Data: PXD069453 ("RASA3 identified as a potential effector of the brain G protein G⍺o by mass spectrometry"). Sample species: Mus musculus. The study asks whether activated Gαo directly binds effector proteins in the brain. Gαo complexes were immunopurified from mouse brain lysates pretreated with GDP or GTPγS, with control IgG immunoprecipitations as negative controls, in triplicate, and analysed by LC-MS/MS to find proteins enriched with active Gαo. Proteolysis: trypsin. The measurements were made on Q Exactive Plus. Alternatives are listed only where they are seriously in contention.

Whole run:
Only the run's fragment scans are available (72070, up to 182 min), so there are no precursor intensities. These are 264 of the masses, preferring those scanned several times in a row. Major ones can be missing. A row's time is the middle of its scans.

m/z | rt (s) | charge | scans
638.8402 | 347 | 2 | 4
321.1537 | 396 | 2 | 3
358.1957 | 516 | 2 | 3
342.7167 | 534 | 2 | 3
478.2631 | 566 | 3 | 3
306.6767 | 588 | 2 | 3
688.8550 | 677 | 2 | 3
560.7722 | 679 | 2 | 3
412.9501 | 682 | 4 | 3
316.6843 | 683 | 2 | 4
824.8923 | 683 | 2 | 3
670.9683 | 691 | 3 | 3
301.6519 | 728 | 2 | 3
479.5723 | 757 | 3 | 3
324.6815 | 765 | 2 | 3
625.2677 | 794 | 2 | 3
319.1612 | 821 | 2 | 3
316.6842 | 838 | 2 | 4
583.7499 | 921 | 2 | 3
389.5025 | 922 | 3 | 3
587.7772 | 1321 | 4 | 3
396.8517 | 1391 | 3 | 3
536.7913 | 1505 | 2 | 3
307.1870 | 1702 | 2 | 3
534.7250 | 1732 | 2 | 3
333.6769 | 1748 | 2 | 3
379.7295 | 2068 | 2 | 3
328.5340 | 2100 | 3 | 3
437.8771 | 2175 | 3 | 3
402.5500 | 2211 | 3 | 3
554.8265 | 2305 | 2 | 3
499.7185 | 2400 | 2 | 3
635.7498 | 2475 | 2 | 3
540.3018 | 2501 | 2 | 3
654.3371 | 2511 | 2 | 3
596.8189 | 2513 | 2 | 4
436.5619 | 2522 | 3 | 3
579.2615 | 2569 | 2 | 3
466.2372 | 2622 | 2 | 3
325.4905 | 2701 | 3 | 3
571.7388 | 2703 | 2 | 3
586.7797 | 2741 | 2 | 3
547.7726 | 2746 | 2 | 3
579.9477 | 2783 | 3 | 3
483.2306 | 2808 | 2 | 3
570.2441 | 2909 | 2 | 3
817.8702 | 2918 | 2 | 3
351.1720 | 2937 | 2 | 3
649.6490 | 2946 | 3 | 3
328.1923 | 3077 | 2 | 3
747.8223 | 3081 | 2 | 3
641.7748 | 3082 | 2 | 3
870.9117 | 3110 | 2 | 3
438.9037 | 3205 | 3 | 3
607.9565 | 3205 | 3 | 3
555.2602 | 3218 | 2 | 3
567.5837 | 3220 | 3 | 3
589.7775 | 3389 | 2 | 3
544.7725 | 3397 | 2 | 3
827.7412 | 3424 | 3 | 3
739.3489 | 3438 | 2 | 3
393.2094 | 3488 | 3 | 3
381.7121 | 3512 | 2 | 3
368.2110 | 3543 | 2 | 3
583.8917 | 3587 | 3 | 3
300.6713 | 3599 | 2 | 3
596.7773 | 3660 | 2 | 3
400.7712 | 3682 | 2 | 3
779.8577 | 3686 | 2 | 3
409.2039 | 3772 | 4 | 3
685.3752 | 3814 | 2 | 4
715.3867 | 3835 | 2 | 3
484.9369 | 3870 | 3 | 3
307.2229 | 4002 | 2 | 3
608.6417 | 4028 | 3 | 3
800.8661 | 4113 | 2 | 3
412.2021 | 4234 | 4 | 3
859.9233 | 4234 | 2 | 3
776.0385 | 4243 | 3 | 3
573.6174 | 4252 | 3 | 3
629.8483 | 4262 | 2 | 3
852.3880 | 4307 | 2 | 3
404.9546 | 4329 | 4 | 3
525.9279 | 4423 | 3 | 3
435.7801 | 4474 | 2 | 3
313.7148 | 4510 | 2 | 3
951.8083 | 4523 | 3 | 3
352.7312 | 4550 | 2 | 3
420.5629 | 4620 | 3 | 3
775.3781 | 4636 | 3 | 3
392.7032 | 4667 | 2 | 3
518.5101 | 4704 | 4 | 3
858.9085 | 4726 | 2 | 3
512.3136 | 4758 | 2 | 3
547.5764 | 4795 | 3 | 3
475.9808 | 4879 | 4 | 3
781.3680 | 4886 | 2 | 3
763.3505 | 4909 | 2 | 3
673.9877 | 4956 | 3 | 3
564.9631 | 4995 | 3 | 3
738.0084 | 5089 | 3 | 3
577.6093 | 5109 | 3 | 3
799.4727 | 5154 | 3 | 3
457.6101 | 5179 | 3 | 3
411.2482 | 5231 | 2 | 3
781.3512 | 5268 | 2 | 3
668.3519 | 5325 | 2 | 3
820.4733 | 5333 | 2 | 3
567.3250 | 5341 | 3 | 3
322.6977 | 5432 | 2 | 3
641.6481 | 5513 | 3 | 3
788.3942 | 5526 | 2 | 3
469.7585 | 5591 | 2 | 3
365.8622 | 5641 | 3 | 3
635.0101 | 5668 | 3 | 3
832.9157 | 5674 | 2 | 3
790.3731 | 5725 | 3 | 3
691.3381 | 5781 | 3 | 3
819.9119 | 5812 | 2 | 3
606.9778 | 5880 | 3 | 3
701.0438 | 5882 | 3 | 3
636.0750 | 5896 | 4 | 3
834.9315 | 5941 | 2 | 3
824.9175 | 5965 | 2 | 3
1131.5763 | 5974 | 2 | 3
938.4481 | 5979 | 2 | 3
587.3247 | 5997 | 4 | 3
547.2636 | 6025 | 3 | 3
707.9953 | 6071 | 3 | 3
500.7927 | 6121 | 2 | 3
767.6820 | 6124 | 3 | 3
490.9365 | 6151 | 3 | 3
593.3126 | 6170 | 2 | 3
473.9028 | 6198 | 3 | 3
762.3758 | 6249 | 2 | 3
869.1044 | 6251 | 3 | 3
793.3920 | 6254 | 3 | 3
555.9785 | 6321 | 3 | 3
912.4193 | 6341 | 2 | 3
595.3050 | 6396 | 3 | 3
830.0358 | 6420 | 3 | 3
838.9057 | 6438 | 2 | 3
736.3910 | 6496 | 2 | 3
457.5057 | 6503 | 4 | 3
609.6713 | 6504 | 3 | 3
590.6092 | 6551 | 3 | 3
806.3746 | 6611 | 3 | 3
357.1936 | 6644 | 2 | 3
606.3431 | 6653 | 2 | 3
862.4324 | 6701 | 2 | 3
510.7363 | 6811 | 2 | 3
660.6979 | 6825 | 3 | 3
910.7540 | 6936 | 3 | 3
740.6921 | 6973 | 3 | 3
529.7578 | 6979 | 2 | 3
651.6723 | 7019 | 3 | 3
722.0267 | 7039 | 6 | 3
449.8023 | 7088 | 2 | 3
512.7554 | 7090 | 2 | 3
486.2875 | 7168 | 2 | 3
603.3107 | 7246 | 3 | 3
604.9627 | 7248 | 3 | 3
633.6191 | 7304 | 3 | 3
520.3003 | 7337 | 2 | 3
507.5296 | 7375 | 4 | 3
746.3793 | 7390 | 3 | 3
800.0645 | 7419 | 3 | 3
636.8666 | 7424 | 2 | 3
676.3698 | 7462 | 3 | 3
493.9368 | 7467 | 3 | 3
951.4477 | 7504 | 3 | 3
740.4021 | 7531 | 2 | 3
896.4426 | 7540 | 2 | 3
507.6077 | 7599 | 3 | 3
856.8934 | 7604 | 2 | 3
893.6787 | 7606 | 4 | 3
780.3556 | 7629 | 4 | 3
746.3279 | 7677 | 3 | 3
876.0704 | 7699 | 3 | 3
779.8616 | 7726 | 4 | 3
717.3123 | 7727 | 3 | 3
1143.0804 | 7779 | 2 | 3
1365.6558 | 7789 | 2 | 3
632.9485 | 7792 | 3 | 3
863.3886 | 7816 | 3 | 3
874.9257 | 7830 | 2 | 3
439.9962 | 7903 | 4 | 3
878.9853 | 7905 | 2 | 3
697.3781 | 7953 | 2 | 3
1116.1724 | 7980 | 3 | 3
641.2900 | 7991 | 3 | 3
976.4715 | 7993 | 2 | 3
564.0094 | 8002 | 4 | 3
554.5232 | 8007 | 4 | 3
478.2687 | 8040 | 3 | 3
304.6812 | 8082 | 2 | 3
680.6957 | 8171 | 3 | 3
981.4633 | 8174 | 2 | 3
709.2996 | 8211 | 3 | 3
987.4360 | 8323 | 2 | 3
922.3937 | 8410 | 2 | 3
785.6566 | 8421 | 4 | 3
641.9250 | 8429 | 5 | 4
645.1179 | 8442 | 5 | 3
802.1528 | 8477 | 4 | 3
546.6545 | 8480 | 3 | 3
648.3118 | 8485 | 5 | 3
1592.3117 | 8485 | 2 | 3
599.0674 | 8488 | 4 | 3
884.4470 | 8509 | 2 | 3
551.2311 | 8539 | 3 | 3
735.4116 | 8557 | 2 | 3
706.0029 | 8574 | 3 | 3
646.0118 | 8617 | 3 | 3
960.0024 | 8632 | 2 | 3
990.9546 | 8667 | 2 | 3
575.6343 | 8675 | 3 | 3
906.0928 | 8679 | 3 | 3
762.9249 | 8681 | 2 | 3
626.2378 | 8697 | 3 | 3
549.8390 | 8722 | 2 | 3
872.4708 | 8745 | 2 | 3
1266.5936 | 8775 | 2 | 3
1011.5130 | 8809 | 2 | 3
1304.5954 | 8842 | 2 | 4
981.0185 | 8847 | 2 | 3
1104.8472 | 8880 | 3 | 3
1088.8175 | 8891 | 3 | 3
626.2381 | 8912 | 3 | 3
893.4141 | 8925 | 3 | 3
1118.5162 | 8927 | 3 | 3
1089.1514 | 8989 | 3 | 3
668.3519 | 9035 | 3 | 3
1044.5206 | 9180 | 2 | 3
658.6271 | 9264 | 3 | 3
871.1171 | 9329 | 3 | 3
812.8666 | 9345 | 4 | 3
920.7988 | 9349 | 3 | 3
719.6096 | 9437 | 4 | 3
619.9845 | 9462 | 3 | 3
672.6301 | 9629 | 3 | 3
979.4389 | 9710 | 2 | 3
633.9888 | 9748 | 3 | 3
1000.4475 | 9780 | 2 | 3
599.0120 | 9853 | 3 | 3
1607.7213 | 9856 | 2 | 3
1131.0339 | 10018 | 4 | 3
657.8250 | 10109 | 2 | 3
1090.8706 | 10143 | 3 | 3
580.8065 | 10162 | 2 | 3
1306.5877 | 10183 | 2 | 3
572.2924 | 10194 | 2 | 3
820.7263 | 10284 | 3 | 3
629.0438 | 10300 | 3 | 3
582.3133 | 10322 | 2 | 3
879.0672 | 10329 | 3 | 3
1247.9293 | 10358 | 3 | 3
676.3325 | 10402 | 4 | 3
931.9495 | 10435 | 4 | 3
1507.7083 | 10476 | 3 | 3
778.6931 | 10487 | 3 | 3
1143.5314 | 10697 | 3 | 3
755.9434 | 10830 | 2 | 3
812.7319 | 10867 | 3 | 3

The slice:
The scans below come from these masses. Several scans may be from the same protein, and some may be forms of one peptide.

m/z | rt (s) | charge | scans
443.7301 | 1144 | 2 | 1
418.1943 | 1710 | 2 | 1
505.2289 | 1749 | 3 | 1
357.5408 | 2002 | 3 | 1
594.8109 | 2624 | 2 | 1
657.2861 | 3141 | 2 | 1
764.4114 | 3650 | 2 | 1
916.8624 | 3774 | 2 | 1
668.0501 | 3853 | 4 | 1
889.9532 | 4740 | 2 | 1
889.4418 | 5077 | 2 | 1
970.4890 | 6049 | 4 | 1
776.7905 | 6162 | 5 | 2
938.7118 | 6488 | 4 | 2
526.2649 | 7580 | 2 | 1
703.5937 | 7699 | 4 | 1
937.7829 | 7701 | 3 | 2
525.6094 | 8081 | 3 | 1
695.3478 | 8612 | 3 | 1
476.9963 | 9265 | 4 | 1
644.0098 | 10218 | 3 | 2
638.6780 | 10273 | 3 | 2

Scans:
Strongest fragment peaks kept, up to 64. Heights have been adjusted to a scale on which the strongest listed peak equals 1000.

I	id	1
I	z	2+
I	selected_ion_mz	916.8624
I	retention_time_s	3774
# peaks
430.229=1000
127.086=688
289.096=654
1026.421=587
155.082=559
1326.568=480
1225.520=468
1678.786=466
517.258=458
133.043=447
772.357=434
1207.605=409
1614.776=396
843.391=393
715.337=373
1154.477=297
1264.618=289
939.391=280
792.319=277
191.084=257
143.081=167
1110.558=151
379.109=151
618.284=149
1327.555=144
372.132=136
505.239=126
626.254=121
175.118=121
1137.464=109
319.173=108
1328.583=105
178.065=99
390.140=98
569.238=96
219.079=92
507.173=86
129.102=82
Rank 1: SMC[+57.0215]QTAQSFC[+57.0215]DSPGEK
Confidence in the match: 0.99
Competing matches: none
Identified fragments:
127.086: internal PG-CO
129.102: y1-H2O
133.043: Imm-C(cam)
155.082: internal PG
191.084: a2
219.079: b2
289.096: internal C[+57.0215]Q
379.109: b3
430.229: y4
507.173: b4
517.258: y5
569.238: y10-NH3 2+
792.319: y7
939.391: y8
1026.421: y9
1137.464: y10-NH3
1154.477: y10
1225.520: y11
1326.568: y12

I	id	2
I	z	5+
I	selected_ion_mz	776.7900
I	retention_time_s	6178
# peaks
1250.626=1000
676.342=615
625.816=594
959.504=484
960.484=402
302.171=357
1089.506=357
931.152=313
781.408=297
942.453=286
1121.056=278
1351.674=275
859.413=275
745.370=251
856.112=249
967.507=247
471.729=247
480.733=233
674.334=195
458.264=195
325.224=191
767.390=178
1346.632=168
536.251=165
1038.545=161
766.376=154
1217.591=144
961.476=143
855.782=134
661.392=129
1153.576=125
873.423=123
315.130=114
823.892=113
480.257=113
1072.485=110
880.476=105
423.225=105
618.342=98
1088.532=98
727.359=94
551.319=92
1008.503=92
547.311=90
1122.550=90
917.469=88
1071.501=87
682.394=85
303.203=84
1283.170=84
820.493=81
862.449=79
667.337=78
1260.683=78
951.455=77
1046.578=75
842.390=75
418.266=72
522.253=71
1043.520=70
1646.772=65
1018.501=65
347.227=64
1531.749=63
Rank 1: KTEVSEANTEPEPVKPEGLVVN[+0.9840]GKEEEPSVEEALSK
Confidence in the match: 0.99
Competing matches: none
Identified fragments:
315.130: internal EAN
325.224: internal PVK
347.227: y3
418.266: y4
423.225: internal PEPV
458.264: b4
471.729: b9-H2O 2+
480.257: y9 2+
480.733: b9 2+
536.251: b10-H2O 2+
547.311: y5
551.319: internal PEPVK
674.334: b6
676.342: y6
727.359: b7-H2O
745.370: b7
766.376: y14 2+
823.892: y15 2+
842.390: b8-NH3
855.782: y24 3+
856.112: y24 3+ iso1
859.413: b8
862.449: y8
873.423: y16 2+
931.152: y26 3+
942.453: b9-H2O
959.504: y9
1018.501: b19 2+
1071.501: b10-H2O
1072.485: b10-NH3
1088.532: y10
1089.506: b10
1121.056: y21 2+
1217.591: y11
1283.170: y24 2+
1346.632: y12
1531.749: y14
1646.772: y15

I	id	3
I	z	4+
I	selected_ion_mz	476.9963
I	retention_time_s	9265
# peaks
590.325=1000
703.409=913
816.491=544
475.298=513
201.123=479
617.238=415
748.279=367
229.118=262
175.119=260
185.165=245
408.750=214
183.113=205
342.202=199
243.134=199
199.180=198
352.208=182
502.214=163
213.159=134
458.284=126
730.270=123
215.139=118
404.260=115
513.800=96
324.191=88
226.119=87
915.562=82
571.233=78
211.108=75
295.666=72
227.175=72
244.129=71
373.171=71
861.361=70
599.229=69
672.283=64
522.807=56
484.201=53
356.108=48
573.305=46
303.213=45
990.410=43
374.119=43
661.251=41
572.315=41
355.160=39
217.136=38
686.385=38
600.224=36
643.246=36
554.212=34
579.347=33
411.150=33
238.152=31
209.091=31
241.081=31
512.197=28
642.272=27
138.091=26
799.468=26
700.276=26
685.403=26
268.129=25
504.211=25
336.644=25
Rank 1: DKEEDMLEVLLDATKR
Confidence in the match: 0.99
Competing matches: none
Identified fragments:
175.119: y1
185.165: internal VL-CO
199.180: internal LL-CO
201.123: internal EV-CO
211.108: internal EV-H2O
213.159: internal VL
215.139: internal LE-CO
226.119: b2-H2O
227.175: internal LL
229.118: internal EV
238.152: y4 2+
243.134: internal LE
244.129: b2
295.666: y5 2+
303.213: y2
324.191: internal LEV-H2O
342.202: internal LEV
352.208: y6 2+
355.160: b3-H2O
356.108: internal EED-H2O
373.171: b3
374.119: internal EED
404.260: y3
408.750: y7 2+
458.284: y8 2+
475.298: y4
484.201: b4-H2O
502.214: b4
513.800: y9-H2O 2+
522.807: y9 2+
572.315: y5-H2O
579.347: y10 2+
590.325: y5
599.229: b5-H2O
617.238: b5
685.403: y6-H2O
686.385: y6-NH3
703.409: y6
730.270: b6-H2O
748.279: b6
799.468: y7-NH3
816.491: y7
861.361: b7
915.562: y8
990.410: b8

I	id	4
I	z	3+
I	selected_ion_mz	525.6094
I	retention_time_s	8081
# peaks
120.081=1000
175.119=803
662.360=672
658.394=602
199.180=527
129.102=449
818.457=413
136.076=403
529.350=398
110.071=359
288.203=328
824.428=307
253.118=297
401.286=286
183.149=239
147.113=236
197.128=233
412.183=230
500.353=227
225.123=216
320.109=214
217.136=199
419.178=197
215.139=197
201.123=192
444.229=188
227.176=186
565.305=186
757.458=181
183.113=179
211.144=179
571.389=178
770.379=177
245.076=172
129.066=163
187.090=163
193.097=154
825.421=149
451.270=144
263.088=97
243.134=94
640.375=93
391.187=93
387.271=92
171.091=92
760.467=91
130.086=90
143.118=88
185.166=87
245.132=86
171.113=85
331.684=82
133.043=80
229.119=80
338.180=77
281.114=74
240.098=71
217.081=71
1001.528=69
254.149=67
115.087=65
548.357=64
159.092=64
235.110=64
Rank 1: MMGVPLQC[+57.0215]SALLVR
Confidence in the match: 0.90
Competing matches: ELGSSVDEVEQLIR via the M+1 peak (0.05)
Identified fragments, taking the likeliest candidate:
133.043: Imm-C(cam)
175.119: y1
245.076: b2-H2O
263.088: b2
320.109: b3
387.271: y3
419.178: b4
500.353: y4
571.389: y5
818.457: y7

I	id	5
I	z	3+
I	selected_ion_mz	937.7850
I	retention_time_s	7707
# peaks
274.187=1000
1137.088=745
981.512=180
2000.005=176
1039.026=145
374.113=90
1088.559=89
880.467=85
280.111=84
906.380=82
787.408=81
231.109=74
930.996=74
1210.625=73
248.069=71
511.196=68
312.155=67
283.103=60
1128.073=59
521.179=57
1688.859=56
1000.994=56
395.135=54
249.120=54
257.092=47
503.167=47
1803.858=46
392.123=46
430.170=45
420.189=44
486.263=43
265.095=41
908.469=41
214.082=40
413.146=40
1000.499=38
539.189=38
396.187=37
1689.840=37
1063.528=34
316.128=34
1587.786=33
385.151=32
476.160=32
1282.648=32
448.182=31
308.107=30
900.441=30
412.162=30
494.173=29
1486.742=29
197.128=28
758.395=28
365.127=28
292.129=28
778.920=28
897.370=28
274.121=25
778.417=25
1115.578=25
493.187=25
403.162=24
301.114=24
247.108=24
Rank 1: GSSC[+57.0215]FPVDTTGFSLHSAIYAARPDVR
Confidence in the match: 0.90
Competing matches: none
Identified fragments:
197.128: internal PV
214.082: b3-H2O
248.069: internal SC[+57.0215]
274.121: internal GFS-H2O
274.187: y2
280.111: internal C[+57.0215]F-CO
292.129: internal GFS
308.107: internal C[+57.0215]F
312.155: internal PVD
374.113: b4-H2O
392.123: b4
395.135: internal SC[+57.0215]F
486.263: y4
511.196: a5
521.179: b5-H2O
539.189: b5
778.417: y14 2+
778.920: y14 2+ iso1
880.467: y16 2+
930.996: y17 2+
981.512: y18 2+
1039.026: y19 2+
1088.559: y20 2+
1128.073: y21-H2O 2+
1137.088: y21 2+
1210.625: y22 2+

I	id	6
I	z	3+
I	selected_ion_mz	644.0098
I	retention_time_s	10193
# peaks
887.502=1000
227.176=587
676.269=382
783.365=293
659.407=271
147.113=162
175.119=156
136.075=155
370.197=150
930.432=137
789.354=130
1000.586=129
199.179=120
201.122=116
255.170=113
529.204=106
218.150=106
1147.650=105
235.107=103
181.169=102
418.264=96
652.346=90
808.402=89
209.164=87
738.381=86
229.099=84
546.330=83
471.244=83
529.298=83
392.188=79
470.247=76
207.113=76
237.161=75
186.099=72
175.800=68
Rank 1: [+42.0106]-VLDFEHFLPMLQTVAK
Confidence in the match: 0.90
Competing matches: none
Identified fragments:
147.113: y1
201.122: y2-NH3
218.150: y2
227.176: a2
229.099: internal PM
237.161: b2-H2O
255.170: b2
370.197: b3
392.188: b6 2+
418.264: y4
529.204: internal DFEH
529.298: y5-NH3
546.330: y5
659.407: y6
783.365: b6
887.502: y8
930.432: b7
1000.586: y9
1147.650: y10

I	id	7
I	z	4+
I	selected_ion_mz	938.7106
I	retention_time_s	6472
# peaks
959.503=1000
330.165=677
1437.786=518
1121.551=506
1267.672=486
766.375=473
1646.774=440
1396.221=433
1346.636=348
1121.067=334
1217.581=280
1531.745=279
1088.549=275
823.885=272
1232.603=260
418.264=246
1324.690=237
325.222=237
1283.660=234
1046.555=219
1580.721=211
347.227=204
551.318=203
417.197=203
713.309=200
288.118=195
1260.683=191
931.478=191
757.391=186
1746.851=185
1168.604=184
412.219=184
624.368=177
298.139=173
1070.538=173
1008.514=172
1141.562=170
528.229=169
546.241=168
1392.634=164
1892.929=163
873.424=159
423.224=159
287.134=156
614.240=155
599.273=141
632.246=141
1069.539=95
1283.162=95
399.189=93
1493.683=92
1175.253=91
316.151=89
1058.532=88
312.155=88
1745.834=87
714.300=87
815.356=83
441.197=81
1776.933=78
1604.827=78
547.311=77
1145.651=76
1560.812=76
Against scan 2, this peptide measures about 128.10 Da lighter. The peaks in common include that scan's y12, y14, y14 2+, y15, y15 2+, y16 2+, y21 2+ and y24 2+. Moved by the same mass: that scan's b4 to 330.165 (b3 here), b6 to 546.241 (b5 here).
Rank 1: TEVSEANTEPEPVKPEGLVVN[+0.9840]GKEEEPSVEEALSK
Confidence in the match: 0.90
Competing matches: none
Identified fragments:
287.134: internal ANT
288.118: internal SEA
298.139: internal EVS-H2O
312.155: b3-H2O
316.151: internal EVS
325.222: internal PVK
330.165: b3
347.227: y3
399.189: b4-H2O
412.219: internal KPEG
417.197: b4
418.264: y4
423.224: internal PEPV
528.229: b5-H2O
546.241: b5
547.311: y5
551.318: internal PEPVK
599.273: b6-H2O
713.309: b7-H2O
714.300: b7-NH3
766.375: y14 2+
823.885: y15 2+
873.424: y16 2+
959.503: y9
1069.539: y30 3+
1070.538: y10-H2O
1088.549: y10
1121.067: y21 2+
1141.562: y32 3+
1217.581: y11
1283.162: y24 2+
1283.660: y24 2+ iso1
1346.636: y12
1396.221: y26 2+
1531.745: y14
1646.774: y15
1745.834: y16

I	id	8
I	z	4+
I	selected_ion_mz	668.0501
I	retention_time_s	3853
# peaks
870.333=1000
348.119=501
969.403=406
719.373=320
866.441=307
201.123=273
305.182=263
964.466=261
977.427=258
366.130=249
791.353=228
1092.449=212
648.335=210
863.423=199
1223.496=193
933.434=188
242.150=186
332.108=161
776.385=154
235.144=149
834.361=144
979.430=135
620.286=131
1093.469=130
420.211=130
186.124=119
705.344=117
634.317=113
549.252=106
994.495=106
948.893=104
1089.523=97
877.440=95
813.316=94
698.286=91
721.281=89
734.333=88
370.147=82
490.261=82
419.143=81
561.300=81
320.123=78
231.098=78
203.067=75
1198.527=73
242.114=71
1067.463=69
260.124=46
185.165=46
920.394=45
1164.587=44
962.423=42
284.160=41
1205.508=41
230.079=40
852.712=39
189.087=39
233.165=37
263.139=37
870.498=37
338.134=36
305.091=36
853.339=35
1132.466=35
Rank 1: LSTDDLKTEEEGKMDGEGNAEDGTK
Confidence in the match: 0.99
Competing matches: none
Identified fragments:
201.123: b2
284.160: b3-H2O
305.182: y3
332.108: internal TDD
419.143: internal STDD
420.211: y4
549.252: y5
620.286: y6
734.333: y7
791.353: y8
852.712: y24 3+
920.394: y9
948.893: y18 2+
977.427: y10
1092.449: y11
1223.496: y12
Apparently also in the isolation window: TASLTSAASIDGSR, charge 2, m/z 668.84; its peaks: b3 260.124, y6 634.317, y9 863.423, y10 964.466, y12 1164.587

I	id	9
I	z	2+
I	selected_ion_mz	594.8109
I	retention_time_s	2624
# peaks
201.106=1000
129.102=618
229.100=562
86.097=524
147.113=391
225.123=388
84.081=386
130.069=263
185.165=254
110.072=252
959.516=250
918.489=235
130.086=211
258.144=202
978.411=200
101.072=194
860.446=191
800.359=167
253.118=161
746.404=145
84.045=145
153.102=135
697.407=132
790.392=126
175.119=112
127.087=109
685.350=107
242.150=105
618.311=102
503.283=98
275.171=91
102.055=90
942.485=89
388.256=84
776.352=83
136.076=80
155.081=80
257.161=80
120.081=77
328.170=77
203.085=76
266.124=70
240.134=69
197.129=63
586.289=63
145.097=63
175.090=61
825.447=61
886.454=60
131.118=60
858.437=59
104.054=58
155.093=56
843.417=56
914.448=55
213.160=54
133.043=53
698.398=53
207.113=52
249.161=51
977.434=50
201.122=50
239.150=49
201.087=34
Rank 1: KMRSC[+57.0215]HLQK via the M+1 peak
Confidence in the match: 0.98
Competing matches: none
Identified fragments:
84.045: Imm-Q-NH3
84.081: Imm-K-NH3
86.097: Imm-L/I
101.072: Imm-Q
104.054: Imm-M
110.072: Imm-H
129.102: y1-H2O
130.086: y1-NH3
133.043: Imm-C(cam)
147.113: y1
257.161: y2-H2O
258.144: y2-NH3
275.171: y2
388.256: y3
503.283: b4
685.350: y5
800.359: b6

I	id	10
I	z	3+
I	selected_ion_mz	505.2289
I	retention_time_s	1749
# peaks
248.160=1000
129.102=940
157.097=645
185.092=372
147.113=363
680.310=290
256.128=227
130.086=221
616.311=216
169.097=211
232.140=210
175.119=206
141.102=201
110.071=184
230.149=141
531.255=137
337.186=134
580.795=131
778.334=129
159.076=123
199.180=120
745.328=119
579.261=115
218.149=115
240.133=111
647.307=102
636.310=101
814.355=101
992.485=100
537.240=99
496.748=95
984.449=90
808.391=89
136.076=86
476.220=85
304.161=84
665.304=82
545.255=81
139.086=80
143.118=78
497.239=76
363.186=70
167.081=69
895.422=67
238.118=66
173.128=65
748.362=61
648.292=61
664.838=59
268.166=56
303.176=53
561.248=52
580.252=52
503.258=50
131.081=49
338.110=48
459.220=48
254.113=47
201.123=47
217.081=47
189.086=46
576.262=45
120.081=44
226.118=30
Rank 1: SPAVS[+79.9663]PSKTSEDTK
Confidence in the match: 0.99
Competing matches: none
Identified fragments:
129.102: y1-H2O
130.086: y1-NH3
141.102: internal PA-CO
147.113: y1
157.097: a2
167.081: b2-H2O
169.097: internal PA
185.092: b2
189.086: internal TS
217.081: internal SE
230.149: y2-H2O
238.118: b3-H2O
248.160: y2
256.128: b3
268.166: internal PAV
337.186: b4-H2O
338.110: internal AVS[+79.9663]
363.186: y3
476.220: y13 3+
496.748: y9 2+
531.255: y10-H3PO4 2+
561.248: y5-H2O
579.261: y5
580.252: y10 2+
580.795: y11-H3PO4 2+
616.311: y12-H3PO4 2+
664.838: y13-H3PO4 2+
665.304: y12 2+
680.310: y6
992.485: y9

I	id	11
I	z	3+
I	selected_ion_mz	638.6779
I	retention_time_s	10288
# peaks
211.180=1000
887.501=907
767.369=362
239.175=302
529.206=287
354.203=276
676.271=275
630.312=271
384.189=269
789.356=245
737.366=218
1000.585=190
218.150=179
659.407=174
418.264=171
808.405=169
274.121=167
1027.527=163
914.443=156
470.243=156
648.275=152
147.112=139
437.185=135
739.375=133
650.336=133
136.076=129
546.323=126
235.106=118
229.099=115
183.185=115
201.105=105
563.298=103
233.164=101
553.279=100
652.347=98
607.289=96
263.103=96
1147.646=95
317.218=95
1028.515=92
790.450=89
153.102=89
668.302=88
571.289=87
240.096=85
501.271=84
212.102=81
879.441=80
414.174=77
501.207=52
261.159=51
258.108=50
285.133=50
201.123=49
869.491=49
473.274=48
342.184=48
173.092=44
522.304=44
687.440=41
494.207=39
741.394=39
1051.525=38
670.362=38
Compared with scan 6, this peptide measures about 16.00 Da lighter. Shared peaks include scan 6's y1, y2, y4, y5, y6, y8, y9 and y10. Moved by the same mass, divided by the ion's charge: scan 6's b2 to 239.175, b3 to 354.203, b6 to 767.369, b6 2+ to 384.189, b7 to 914.443.
Rank 1: [+26.0157]-VLDFEHFLPMLQTVAK
Confidence in the match: 0.90
Competing matches: none
Identified fragments:
147.112: y1
201.105: internal PM-CO
201.123: y2-NH3
211.180: a2
218.150: y2
229.099: internal PM
233.164: internal FL-CO
235.106: internal DF-CO
239.175: b2
261.159: internal FL
263.103: internal DF
285.133: internal HF
317.218: y3
342.184: internal LPM
354.203: b3
384.189: b6 2+
414.174: internal FEH
418.264: y4
470.243: internal PMLQ
473.274: a4
501.271: b4
529.206: internal DFEH
546.323: y5
571.289: internal PMLQT
630.312: b5
659.407: y6
670.362: internal PMLQTV
739.375: a6
767.369: b6
790.450: y7
869.491: y8-H2O
887.501: y8
914.443: b7
1000.585: y9
1027.527: b8
1147.646: y10

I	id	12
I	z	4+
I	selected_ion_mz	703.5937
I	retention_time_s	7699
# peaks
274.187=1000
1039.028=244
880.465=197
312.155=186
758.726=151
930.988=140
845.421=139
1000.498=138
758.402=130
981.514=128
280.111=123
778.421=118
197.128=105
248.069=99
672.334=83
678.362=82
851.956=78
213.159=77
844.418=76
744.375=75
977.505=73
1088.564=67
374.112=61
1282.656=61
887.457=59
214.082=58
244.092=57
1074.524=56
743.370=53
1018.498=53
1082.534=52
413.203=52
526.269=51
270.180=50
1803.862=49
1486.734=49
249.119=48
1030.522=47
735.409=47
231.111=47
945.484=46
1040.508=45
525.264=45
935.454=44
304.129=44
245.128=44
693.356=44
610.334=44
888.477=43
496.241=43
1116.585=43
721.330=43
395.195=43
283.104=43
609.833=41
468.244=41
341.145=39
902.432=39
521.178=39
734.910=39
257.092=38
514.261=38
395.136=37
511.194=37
Same neutral mass as scan 5, in a different charge state and at about the same time. Recurring here: that scan's y2, y14 2+, y16 2+, y17 2+, y18 2+, y19 2+ and y20 2+.
Rank 1: GSSC[+57.0215]FPVDTTGFSLHSAIYAARPDVR
Confidence in the match: 0.90
Competing matches: none
Identified fragments:
197.128: internal PV
214.082: b3-H2O
245.128: internal FP
248.069: internal SC[+57.0215]
274.187: y2
312.155: internal PVD
374.112: b4-H2O
395.136: internal SC[+57.0215]F
413.203: internal PVDT
521.178: b5-H2O
609.833: y11 2+
610.334: y11 2+ iso1
678.362: y12 2+
734.910: y13 2+
735.409: y13 2+ iso1
778.421: y14 2+
851.956: y15 2+
880.465: y16 2+
930.988: y17 2+
981.514: y18 2+
1030.522: y19-NH3 2+
1039.028: y19 2+
1088.564: y20 2+

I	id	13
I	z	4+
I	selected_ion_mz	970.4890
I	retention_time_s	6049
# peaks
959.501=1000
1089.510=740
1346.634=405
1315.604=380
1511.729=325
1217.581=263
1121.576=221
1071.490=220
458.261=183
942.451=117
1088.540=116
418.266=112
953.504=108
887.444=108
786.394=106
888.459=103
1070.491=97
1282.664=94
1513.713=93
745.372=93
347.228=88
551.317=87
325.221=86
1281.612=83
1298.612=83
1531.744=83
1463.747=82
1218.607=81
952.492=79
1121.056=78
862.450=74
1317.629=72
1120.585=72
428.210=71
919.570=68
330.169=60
Compared with scan 2, this peptide measures about 0.99 Da lighter. The peaks in common include that scan's y3, y4, y8, y9, y10, y11, y12 and y14. Moved by the same mass, divided by the ion's charge: scan 2's y24 2+ to 1282.664.
Rank 1: KTEVSEANTEPEPVKPEGLVVNGKEEEPSVEEALSK
Confidence in the match: 0.90
Competing matches: none
Identified fragments:
325.221: internal PVK
330.169: y6-NH3 2+
347.228: y3
418.266: y4
458.261: b4
551.317: internal PEPVK
745.372: b7
862.450: y8
942.451: b9-H2O
959.501: y9
1071.490: b10-H2O
1088.540: y10
1089.510: b10
1217.581: y11
1282.664: y24 2+
1315.604: b12
1346.634: y12
1511.729: b14
1531.744: y14

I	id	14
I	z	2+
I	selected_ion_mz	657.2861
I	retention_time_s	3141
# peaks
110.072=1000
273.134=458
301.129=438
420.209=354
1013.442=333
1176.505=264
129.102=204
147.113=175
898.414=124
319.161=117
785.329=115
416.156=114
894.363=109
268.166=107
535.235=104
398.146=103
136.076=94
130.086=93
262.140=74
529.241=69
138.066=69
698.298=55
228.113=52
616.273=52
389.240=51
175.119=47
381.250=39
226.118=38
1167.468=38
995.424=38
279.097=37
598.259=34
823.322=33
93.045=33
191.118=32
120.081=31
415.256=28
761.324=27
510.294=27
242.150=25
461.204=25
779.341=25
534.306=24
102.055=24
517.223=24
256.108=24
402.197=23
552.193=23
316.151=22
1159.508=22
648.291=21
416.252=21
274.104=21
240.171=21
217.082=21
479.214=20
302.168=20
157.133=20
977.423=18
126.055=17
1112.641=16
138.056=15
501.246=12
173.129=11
Rank 1: HYDLSYDTGDK
Confidence in the match: 0.99
Competing matches: none
Identified fragments:
110.072: Imm-H
129.102: y1-H2O
130.086: y1-NH3
136.076: Imm-Y
147.113: y1
217.082: internal DT
262.140: y2
273.134: a2
274.104: internal DTG
279.097: internal YD
301.129: b2
316.151: internal DLS
319.161: y3
398.146: b3-H2O
402.197: y4-H2O
416.156: b3
420.209: y4
479.214: internal YDLS
501.246: a4
517.223: y5-H2O
529.241: b4
535.235: y5
598.259: b5-H2O
616.273: b5
698.298: y6
761.324: b6-H2O
779.341: b6
785.329: y7
894.363: b7
898.414: y8
1013.442: y9
1167.468: b10
1176.505: y10

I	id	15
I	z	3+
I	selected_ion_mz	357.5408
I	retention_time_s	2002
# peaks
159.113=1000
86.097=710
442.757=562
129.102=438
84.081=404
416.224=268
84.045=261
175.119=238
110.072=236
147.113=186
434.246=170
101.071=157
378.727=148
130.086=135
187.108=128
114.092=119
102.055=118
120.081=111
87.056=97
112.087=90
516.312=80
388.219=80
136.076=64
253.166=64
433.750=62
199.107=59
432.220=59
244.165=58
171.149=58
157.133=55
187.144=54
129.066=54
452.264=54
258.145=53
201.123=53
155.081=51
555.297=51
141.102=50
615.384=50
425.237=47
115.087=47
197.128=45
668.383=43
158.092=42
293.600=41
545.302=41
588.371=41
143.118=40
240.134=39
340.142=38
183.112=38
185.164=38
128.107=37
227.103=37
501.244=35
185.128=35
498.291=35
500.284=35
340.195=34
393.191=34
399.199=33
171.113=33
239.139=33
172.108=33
Rank 1: SVQALRPGSR
Confidence in the match: 0.75
Competing matches: none
Identified fragments:
84.045: Imm-Q-NH3
86.097: Imm-L/I
101.071: Imm-Q
112.087: Imm-R-NH3
155.081: internal PG
157.133: internal AL-CO
158.092: y1-NH3
159.113: a2
175.119: y1
185.128: internal AL
187.108: b2
378.727: y7 2+
399.199: y4-NH3
416.224: y4
433.750: y8-H2O 2+
434.246: y8-NH3 2+
442.757: y8 2+
555.297: y5-NH3
668.383: y6-NH3

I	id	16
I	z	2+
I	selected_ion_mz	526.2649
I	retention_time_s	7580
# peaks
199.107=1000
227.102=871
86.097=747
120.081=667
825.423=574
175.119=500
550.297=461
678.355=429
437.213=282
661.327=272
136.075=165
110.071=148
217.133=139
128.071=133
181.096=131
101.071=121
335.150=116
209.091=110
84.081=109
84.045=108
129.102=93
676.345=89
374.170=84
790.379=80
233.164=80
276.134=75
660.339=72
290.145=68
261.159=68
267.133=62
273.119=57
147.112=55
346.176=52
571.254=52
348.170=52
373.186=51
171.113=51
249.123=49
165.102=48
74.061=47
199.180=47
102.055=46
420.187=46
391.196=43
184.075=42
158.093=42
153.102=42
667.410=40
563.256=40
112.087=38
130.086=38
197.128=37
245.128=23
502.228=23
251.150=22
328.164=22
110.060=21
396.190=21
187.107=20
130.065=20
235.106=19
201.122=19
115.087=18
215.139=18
Rank 1: [+26.0157]-EAFQLFDR
Confidence in the match: 0.85
Competing matches: none
Identified fragments:
84.045: Imm-E-H2O
86.097: Imm-L/I
101.071: Imm-Q
102.055: Imm-E
112.087: Imm-R-NH3
120.081: Imm-F
128.071: a1
158.093: y1-NH3
175.119: y1
199.107: a2
209.091: b2-H2O
227.102: b2
233.164: internal LF-CO
261.159: internal LF
273.119: y2-NH3
276.134: internal FQ
290.145: y2
346.176: a3
374.170: b3
420.187: y3-NH3
437.213: y3
502.228: b4
550.297: y4
660.339: y5-H2O
661.327: y5-NH3
678.355: y5
825.423: y6

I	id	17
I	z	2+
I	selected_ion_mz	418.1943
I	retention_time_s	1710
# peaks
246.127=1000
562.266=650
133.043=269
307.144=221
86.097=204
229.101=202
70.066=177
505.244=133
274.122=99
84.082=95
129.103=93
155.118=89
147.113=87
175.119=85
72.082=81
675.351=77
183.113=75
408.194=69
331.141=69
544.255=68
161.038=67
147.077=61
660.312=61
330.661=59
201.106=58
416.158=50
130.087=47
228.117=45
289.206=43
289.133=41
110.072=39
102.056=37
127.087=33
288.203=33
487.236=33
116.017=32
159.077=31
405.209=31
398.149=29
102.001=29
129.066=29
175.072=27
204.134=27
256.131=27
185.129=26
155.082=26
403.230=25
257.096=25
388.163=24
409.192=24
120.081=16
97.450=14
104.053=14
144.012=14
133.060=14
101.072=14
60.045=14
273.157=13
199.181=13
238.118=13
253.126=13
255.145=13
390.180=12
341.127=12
Rank 1: C[+57.0215]LGPTC[+57.0215]K
Confidence in the match: 0.99
Competing matches: none
Identified fragments:
70.066: Imm-P
84.082: Imm-K-NH3
86.097: Imm-L/I
127.087: internal GP-CO
129.103: y1-H2O
130.087: y1-NH3
133.043: a1
147.113: y1
155.082: internal GP
238.118: internal GPT-H2O
246.127: a2
253.126: y4 2+
256.131: internal GPT
274.122: b2
289.133: y2-H2O
307.144: y2
331.141: b3
390.180: y3-H2O
408.194: y3
409.192: parent-H2O 2+
416.158: internal GPTC[+57.0215]
487.236: y4-H2O
505.244: y4
544.255: y5-H2O
562.266: y5
675.351: y6

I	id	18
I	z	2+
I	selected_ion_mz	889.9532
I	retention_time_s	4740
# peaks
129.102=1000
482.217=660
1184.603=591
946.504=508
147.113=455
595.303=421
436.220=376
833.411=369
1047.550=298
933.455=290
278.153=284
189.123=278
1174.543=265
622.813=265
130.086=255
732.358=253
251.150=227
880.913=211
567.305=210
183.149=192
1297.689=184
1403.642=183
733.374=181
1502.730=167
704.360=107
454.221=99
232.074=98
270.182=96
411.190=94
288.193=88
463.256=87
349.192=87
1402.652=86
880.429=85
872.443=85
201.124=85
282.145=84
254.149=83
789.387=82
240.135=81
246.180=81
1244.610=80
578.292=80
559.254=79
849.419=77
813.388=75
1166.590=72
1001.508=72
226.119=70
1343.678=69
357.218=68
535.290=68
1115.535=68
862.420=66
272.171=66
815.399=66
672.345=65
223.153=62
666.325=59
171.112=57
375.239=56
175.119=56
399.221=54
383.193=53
Rank 1: C[+57.0215]AIHLHTPATAAVSAMK
Confidence in the match: 0.99
Competing matches: none
Identified fragments:
129.102: y1-H2O
130.086: y1-NH3
147.113: y1
171.112: internal AV
223.153: internal IH-CO
232.074: b2
251.150: internal IH
278.153: y2
349.192: y3
436.220: y4
454.221: a4
482.217: b4
535.290: y5
567.305: a5
578.292: b11-H2O 2+
595.303: b5
622.813: b12 2+
672.345: b13 2+
704.360: a6
732.358: b6
815.399: b7-H2O
833.411: b7
946.504: y10
1001.508: b9
1047.550: y11
1166.590: y12-H2O
1184.603: y12
1244.610: b12
1297.689: y13
1343.678: b13

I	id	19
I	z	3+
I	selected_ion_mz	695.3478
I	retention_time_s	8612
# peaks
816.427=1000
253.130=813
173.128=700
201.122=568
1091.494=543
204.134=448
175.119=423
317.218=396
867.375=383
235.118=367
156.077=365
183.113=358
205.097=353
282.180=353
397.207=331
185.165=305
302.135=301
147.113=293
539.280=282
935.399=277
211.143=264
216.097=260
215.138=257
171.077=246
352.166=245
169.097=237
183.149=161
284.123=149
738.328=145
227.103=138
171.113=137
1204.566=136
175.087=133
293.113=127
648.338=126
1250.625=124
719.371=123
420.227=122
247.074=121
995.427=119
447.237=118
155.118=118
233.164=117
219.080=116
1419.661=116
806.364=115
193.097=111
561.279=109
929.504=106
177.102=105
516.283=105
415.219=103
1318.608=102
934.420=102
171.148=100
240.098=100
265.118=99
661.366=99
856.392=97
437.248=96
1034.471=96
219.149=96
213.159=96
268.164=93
Rank 1: FGFLTVTNLGVENMNHYK
Confidence in the match: 0.99
Competing matches: none
Identified fragments:
147.113: y1
177.102: a2
205.097: b2
352.166: b3
447.237: y3
561.279: y4
806.364: y6
935.399: y7
1034.471: y8
1091.494: y9
1204.566: y10
1318.608: y11
1419.661: y12

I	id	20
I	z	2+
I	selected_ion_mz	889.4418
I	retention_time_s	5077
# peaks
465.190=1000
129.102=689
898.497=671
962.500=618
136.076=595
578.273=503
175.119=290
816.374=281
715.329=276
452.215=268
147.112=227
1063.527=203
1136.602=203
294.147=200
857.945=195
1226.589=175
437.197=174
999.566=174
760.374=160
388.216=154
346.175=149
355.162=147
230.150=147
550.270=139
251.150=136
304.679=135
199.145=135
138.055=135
Rank 1: C[+39.9949]AIHLHTPATAAVSAM[+15.9949]K
Confidence in the match: 0.35
Competing matches: none
Identified fragments:
129.102: y1-H2O
147.112: y1
230.150: y2-CH4SO
251.150: internal IH
294.147: y2
388.216: y4-CH4SO
437.197: a4
452.215: y4
465.190: b4
578.273: b5
715.329: b6
816.374: b7
898.497: y10-CH4SO
962.500: y10
1063.527: y11
1136.602: y12-CH4SO

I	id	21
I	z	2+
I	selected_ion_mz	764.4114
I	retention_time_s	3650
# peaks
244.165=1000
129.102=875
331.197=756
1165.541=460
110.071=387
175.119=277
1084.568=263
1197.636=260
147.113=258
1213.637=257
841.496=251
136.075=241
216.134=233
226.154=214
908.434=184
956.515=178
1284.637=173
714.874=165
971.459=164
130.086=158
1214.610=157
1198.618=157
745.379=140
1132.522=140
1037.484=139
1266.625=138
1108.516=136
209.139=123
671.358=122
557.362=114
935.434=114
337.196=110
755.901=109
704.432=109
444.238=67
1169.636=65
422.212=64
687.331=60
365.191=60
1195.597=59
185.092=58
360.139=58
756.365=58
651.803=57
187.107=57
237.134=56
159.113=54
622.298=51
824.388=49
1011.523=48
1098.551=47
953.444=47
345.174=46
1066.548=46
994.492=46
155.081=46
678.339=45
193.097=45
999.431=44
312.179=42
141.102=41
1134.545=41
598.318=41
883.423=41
Rank 1: VSKEQDHFLISPK
Confidence in the match: 0.99
Competing matches: none
Identified fragments:
110.071: Imm-H
129.102: y1-H2O
130.086: y1-NH3
147.113: y1
159.113: a2
185.092: internal SP
187.107: b2
216.134: internal SK
226.154: y2-H2O
244.165: y2
331.197: y3
345.174: internal SKE
444.238: b4
557.362: y5
598.318: y10-H2O 2+
671.358: y11 2+
687.331: b6
704.432: y6
714.874: y12 2+
755.901: parent-NH3 2+
824.388: b7
841.496: y7
953.444: b8-H2O
956.515: y8
971.459: b8
1066.548: b9-H2O
1084.568: y9
1169.636: a10
1195.597: y10-H2O
1197.636: b10
1213.637: y10
1266.625: b11-H2O
1284.637: b11
Apparently also in the isolation window: IGGHGAEYGAEALER, charge 2, m/z 765.37; its peaks: y1 175.119, b4 365.191, b5 422.212, y7 745.379, y9 1037.484, y11 1165.541

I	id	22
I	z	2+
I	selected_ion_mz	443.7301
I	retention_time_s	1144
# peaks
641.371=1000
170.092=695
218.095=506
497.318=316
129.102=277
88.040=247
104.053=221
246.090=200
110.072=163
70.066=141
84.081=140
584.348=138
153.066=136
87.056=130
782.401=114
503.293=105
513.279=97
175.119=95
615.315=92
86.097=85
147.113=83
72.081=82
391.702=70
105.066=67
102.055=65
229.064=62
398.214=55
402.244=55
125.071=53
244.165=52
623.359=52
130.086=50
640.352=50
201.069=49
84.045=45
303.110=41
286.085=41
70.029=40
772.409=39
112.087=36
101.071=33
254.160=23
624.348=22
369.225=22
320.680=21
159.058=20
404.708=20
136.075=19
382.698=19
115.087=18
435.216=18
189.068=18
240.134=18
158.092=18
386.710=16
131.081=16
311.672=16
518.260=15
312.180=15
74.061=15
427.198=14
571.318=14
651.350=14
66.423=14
Rank 1: NMGSPRPK
Confidence in the match: 0.99
Competing matches: none
Identified fragments:
70.066: Imm-P
84.081: Imm-K-NH3
87.056: a1
104.053: Imm-M
112.087: Imm-R-NH3
129.102: y1-H2O
130.086: y1-NH3
147.113: y1
189.068: internal MG
218.095: a2
229.064: b2-NH3
244.165: y2
246.090: b2
254.160: internal PR
286.085: b3-NH3
303.110: b3
312.180: y6-H2O 2+
386.710: y7 2+
398.214: internal GSPR
435.216: parent-NH3 2+
497.318: y4
584.348: y5
623.359: y6-H2O
624.348: y6-NH3
641.371: y6
772.409: y7

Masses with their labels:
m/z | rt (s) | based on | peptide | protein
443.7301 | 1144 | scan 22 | NMGSPRPK | Add2
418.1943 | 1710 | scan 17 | C[+57.0215]LGPTC[+57.0215]K | Add2
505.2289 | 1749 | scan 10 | SPAVS[+79.9663]PSKTSEDTK | Add2
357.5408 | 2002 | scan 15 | SVQALRPGSR (uncertain) | Tnr, if the peptide is right
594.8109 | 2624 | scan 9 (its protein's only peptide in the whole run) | KMRSC[+57.0215]HLQK via the M+1 peak | Msantd1 (rests on one peptide)
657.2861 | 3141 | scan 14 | HYDLSYDTGDK | Gad2
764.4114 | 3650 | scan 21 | VSKEQDHFLISPK | Add2
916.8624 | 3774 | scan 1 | SMC[+57.0215]QTAQSFC[+57.0215]DSPGEK | Vps51
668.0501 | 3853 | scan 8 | LSTDDLKTEEEGKMDGEGNAEDGTK | Scn2b
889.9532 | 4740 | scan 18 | C[+57.0215]AIHLHTPATAAVSAMK | Add2
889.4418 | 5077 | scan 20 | C[+39.9949]AIHLHTPATAAVSAM[+15.9949]K (only a guess) | Add2, if the peptide is right
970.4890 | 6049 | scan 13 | KTEVSEANTEPEPVKPEGLVVNGKEEEPSVEEALSK | Add2
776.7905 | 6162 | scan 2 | KTEVSEANTEPEPVKPEGLVVN[+0.9840]GKEEEPSVEEALSK | Add2
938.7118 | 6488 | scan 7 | TEVSEANTEPEPVKPEGLVVN[+0.9840]GKEEEPSVEEALSK | Add2
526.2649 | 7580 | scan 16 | [+26.0157]-EAFQLFDR | Myl6
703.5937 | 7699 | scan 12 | GSSC[+57.0215]FPVDTTGFSLHSAIYAARPDVR | Add2
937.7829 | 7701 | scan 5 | GSSC[+57.0215]FPVDTTGFSLHSAIYAARPDVR | Add2
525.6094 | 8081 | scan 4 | MMGVPLQC[+57.0215]SALLVR | Gad2
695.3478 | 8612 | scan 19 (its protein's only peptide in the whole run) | FGFLTVTNLGVENMNHYK | Ptpn9 (rests on one peptide)
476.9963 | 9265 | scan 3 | DKEEDMLEVLLDATKR | Tnr
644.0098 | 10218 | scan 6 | [+42.0106]-VLDFEHFLPMLQTVAK | Myl6
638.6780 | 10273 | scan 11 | [+26.0157]-VLDFEHFLPMLQTVAK | Myl6

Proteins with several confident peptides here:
- Scans 2, 5, 7, 10, 12, 13, 17, 18, 21 and 22: 8 peptides of Beta-adducin (Add2, Q9QYB8). These scans cover residues 161-173, 198-240, 277-283, 452-459 and 614-663 of its 725 residues. Scan 20 may belong here too.
- Scans 4 and 14: 2 peptides of Glutamate decarboxylase 2 (Gad2, P48320). These scans cover residues 397-410 and 432-442 of its 585 residues.
- Scans 6, 11 and 16: 2 peptides of Myosin light polypeptide 6 (Myl6, Q60605). These scans cover residues 14-21 and 64-79 of its 151 residues.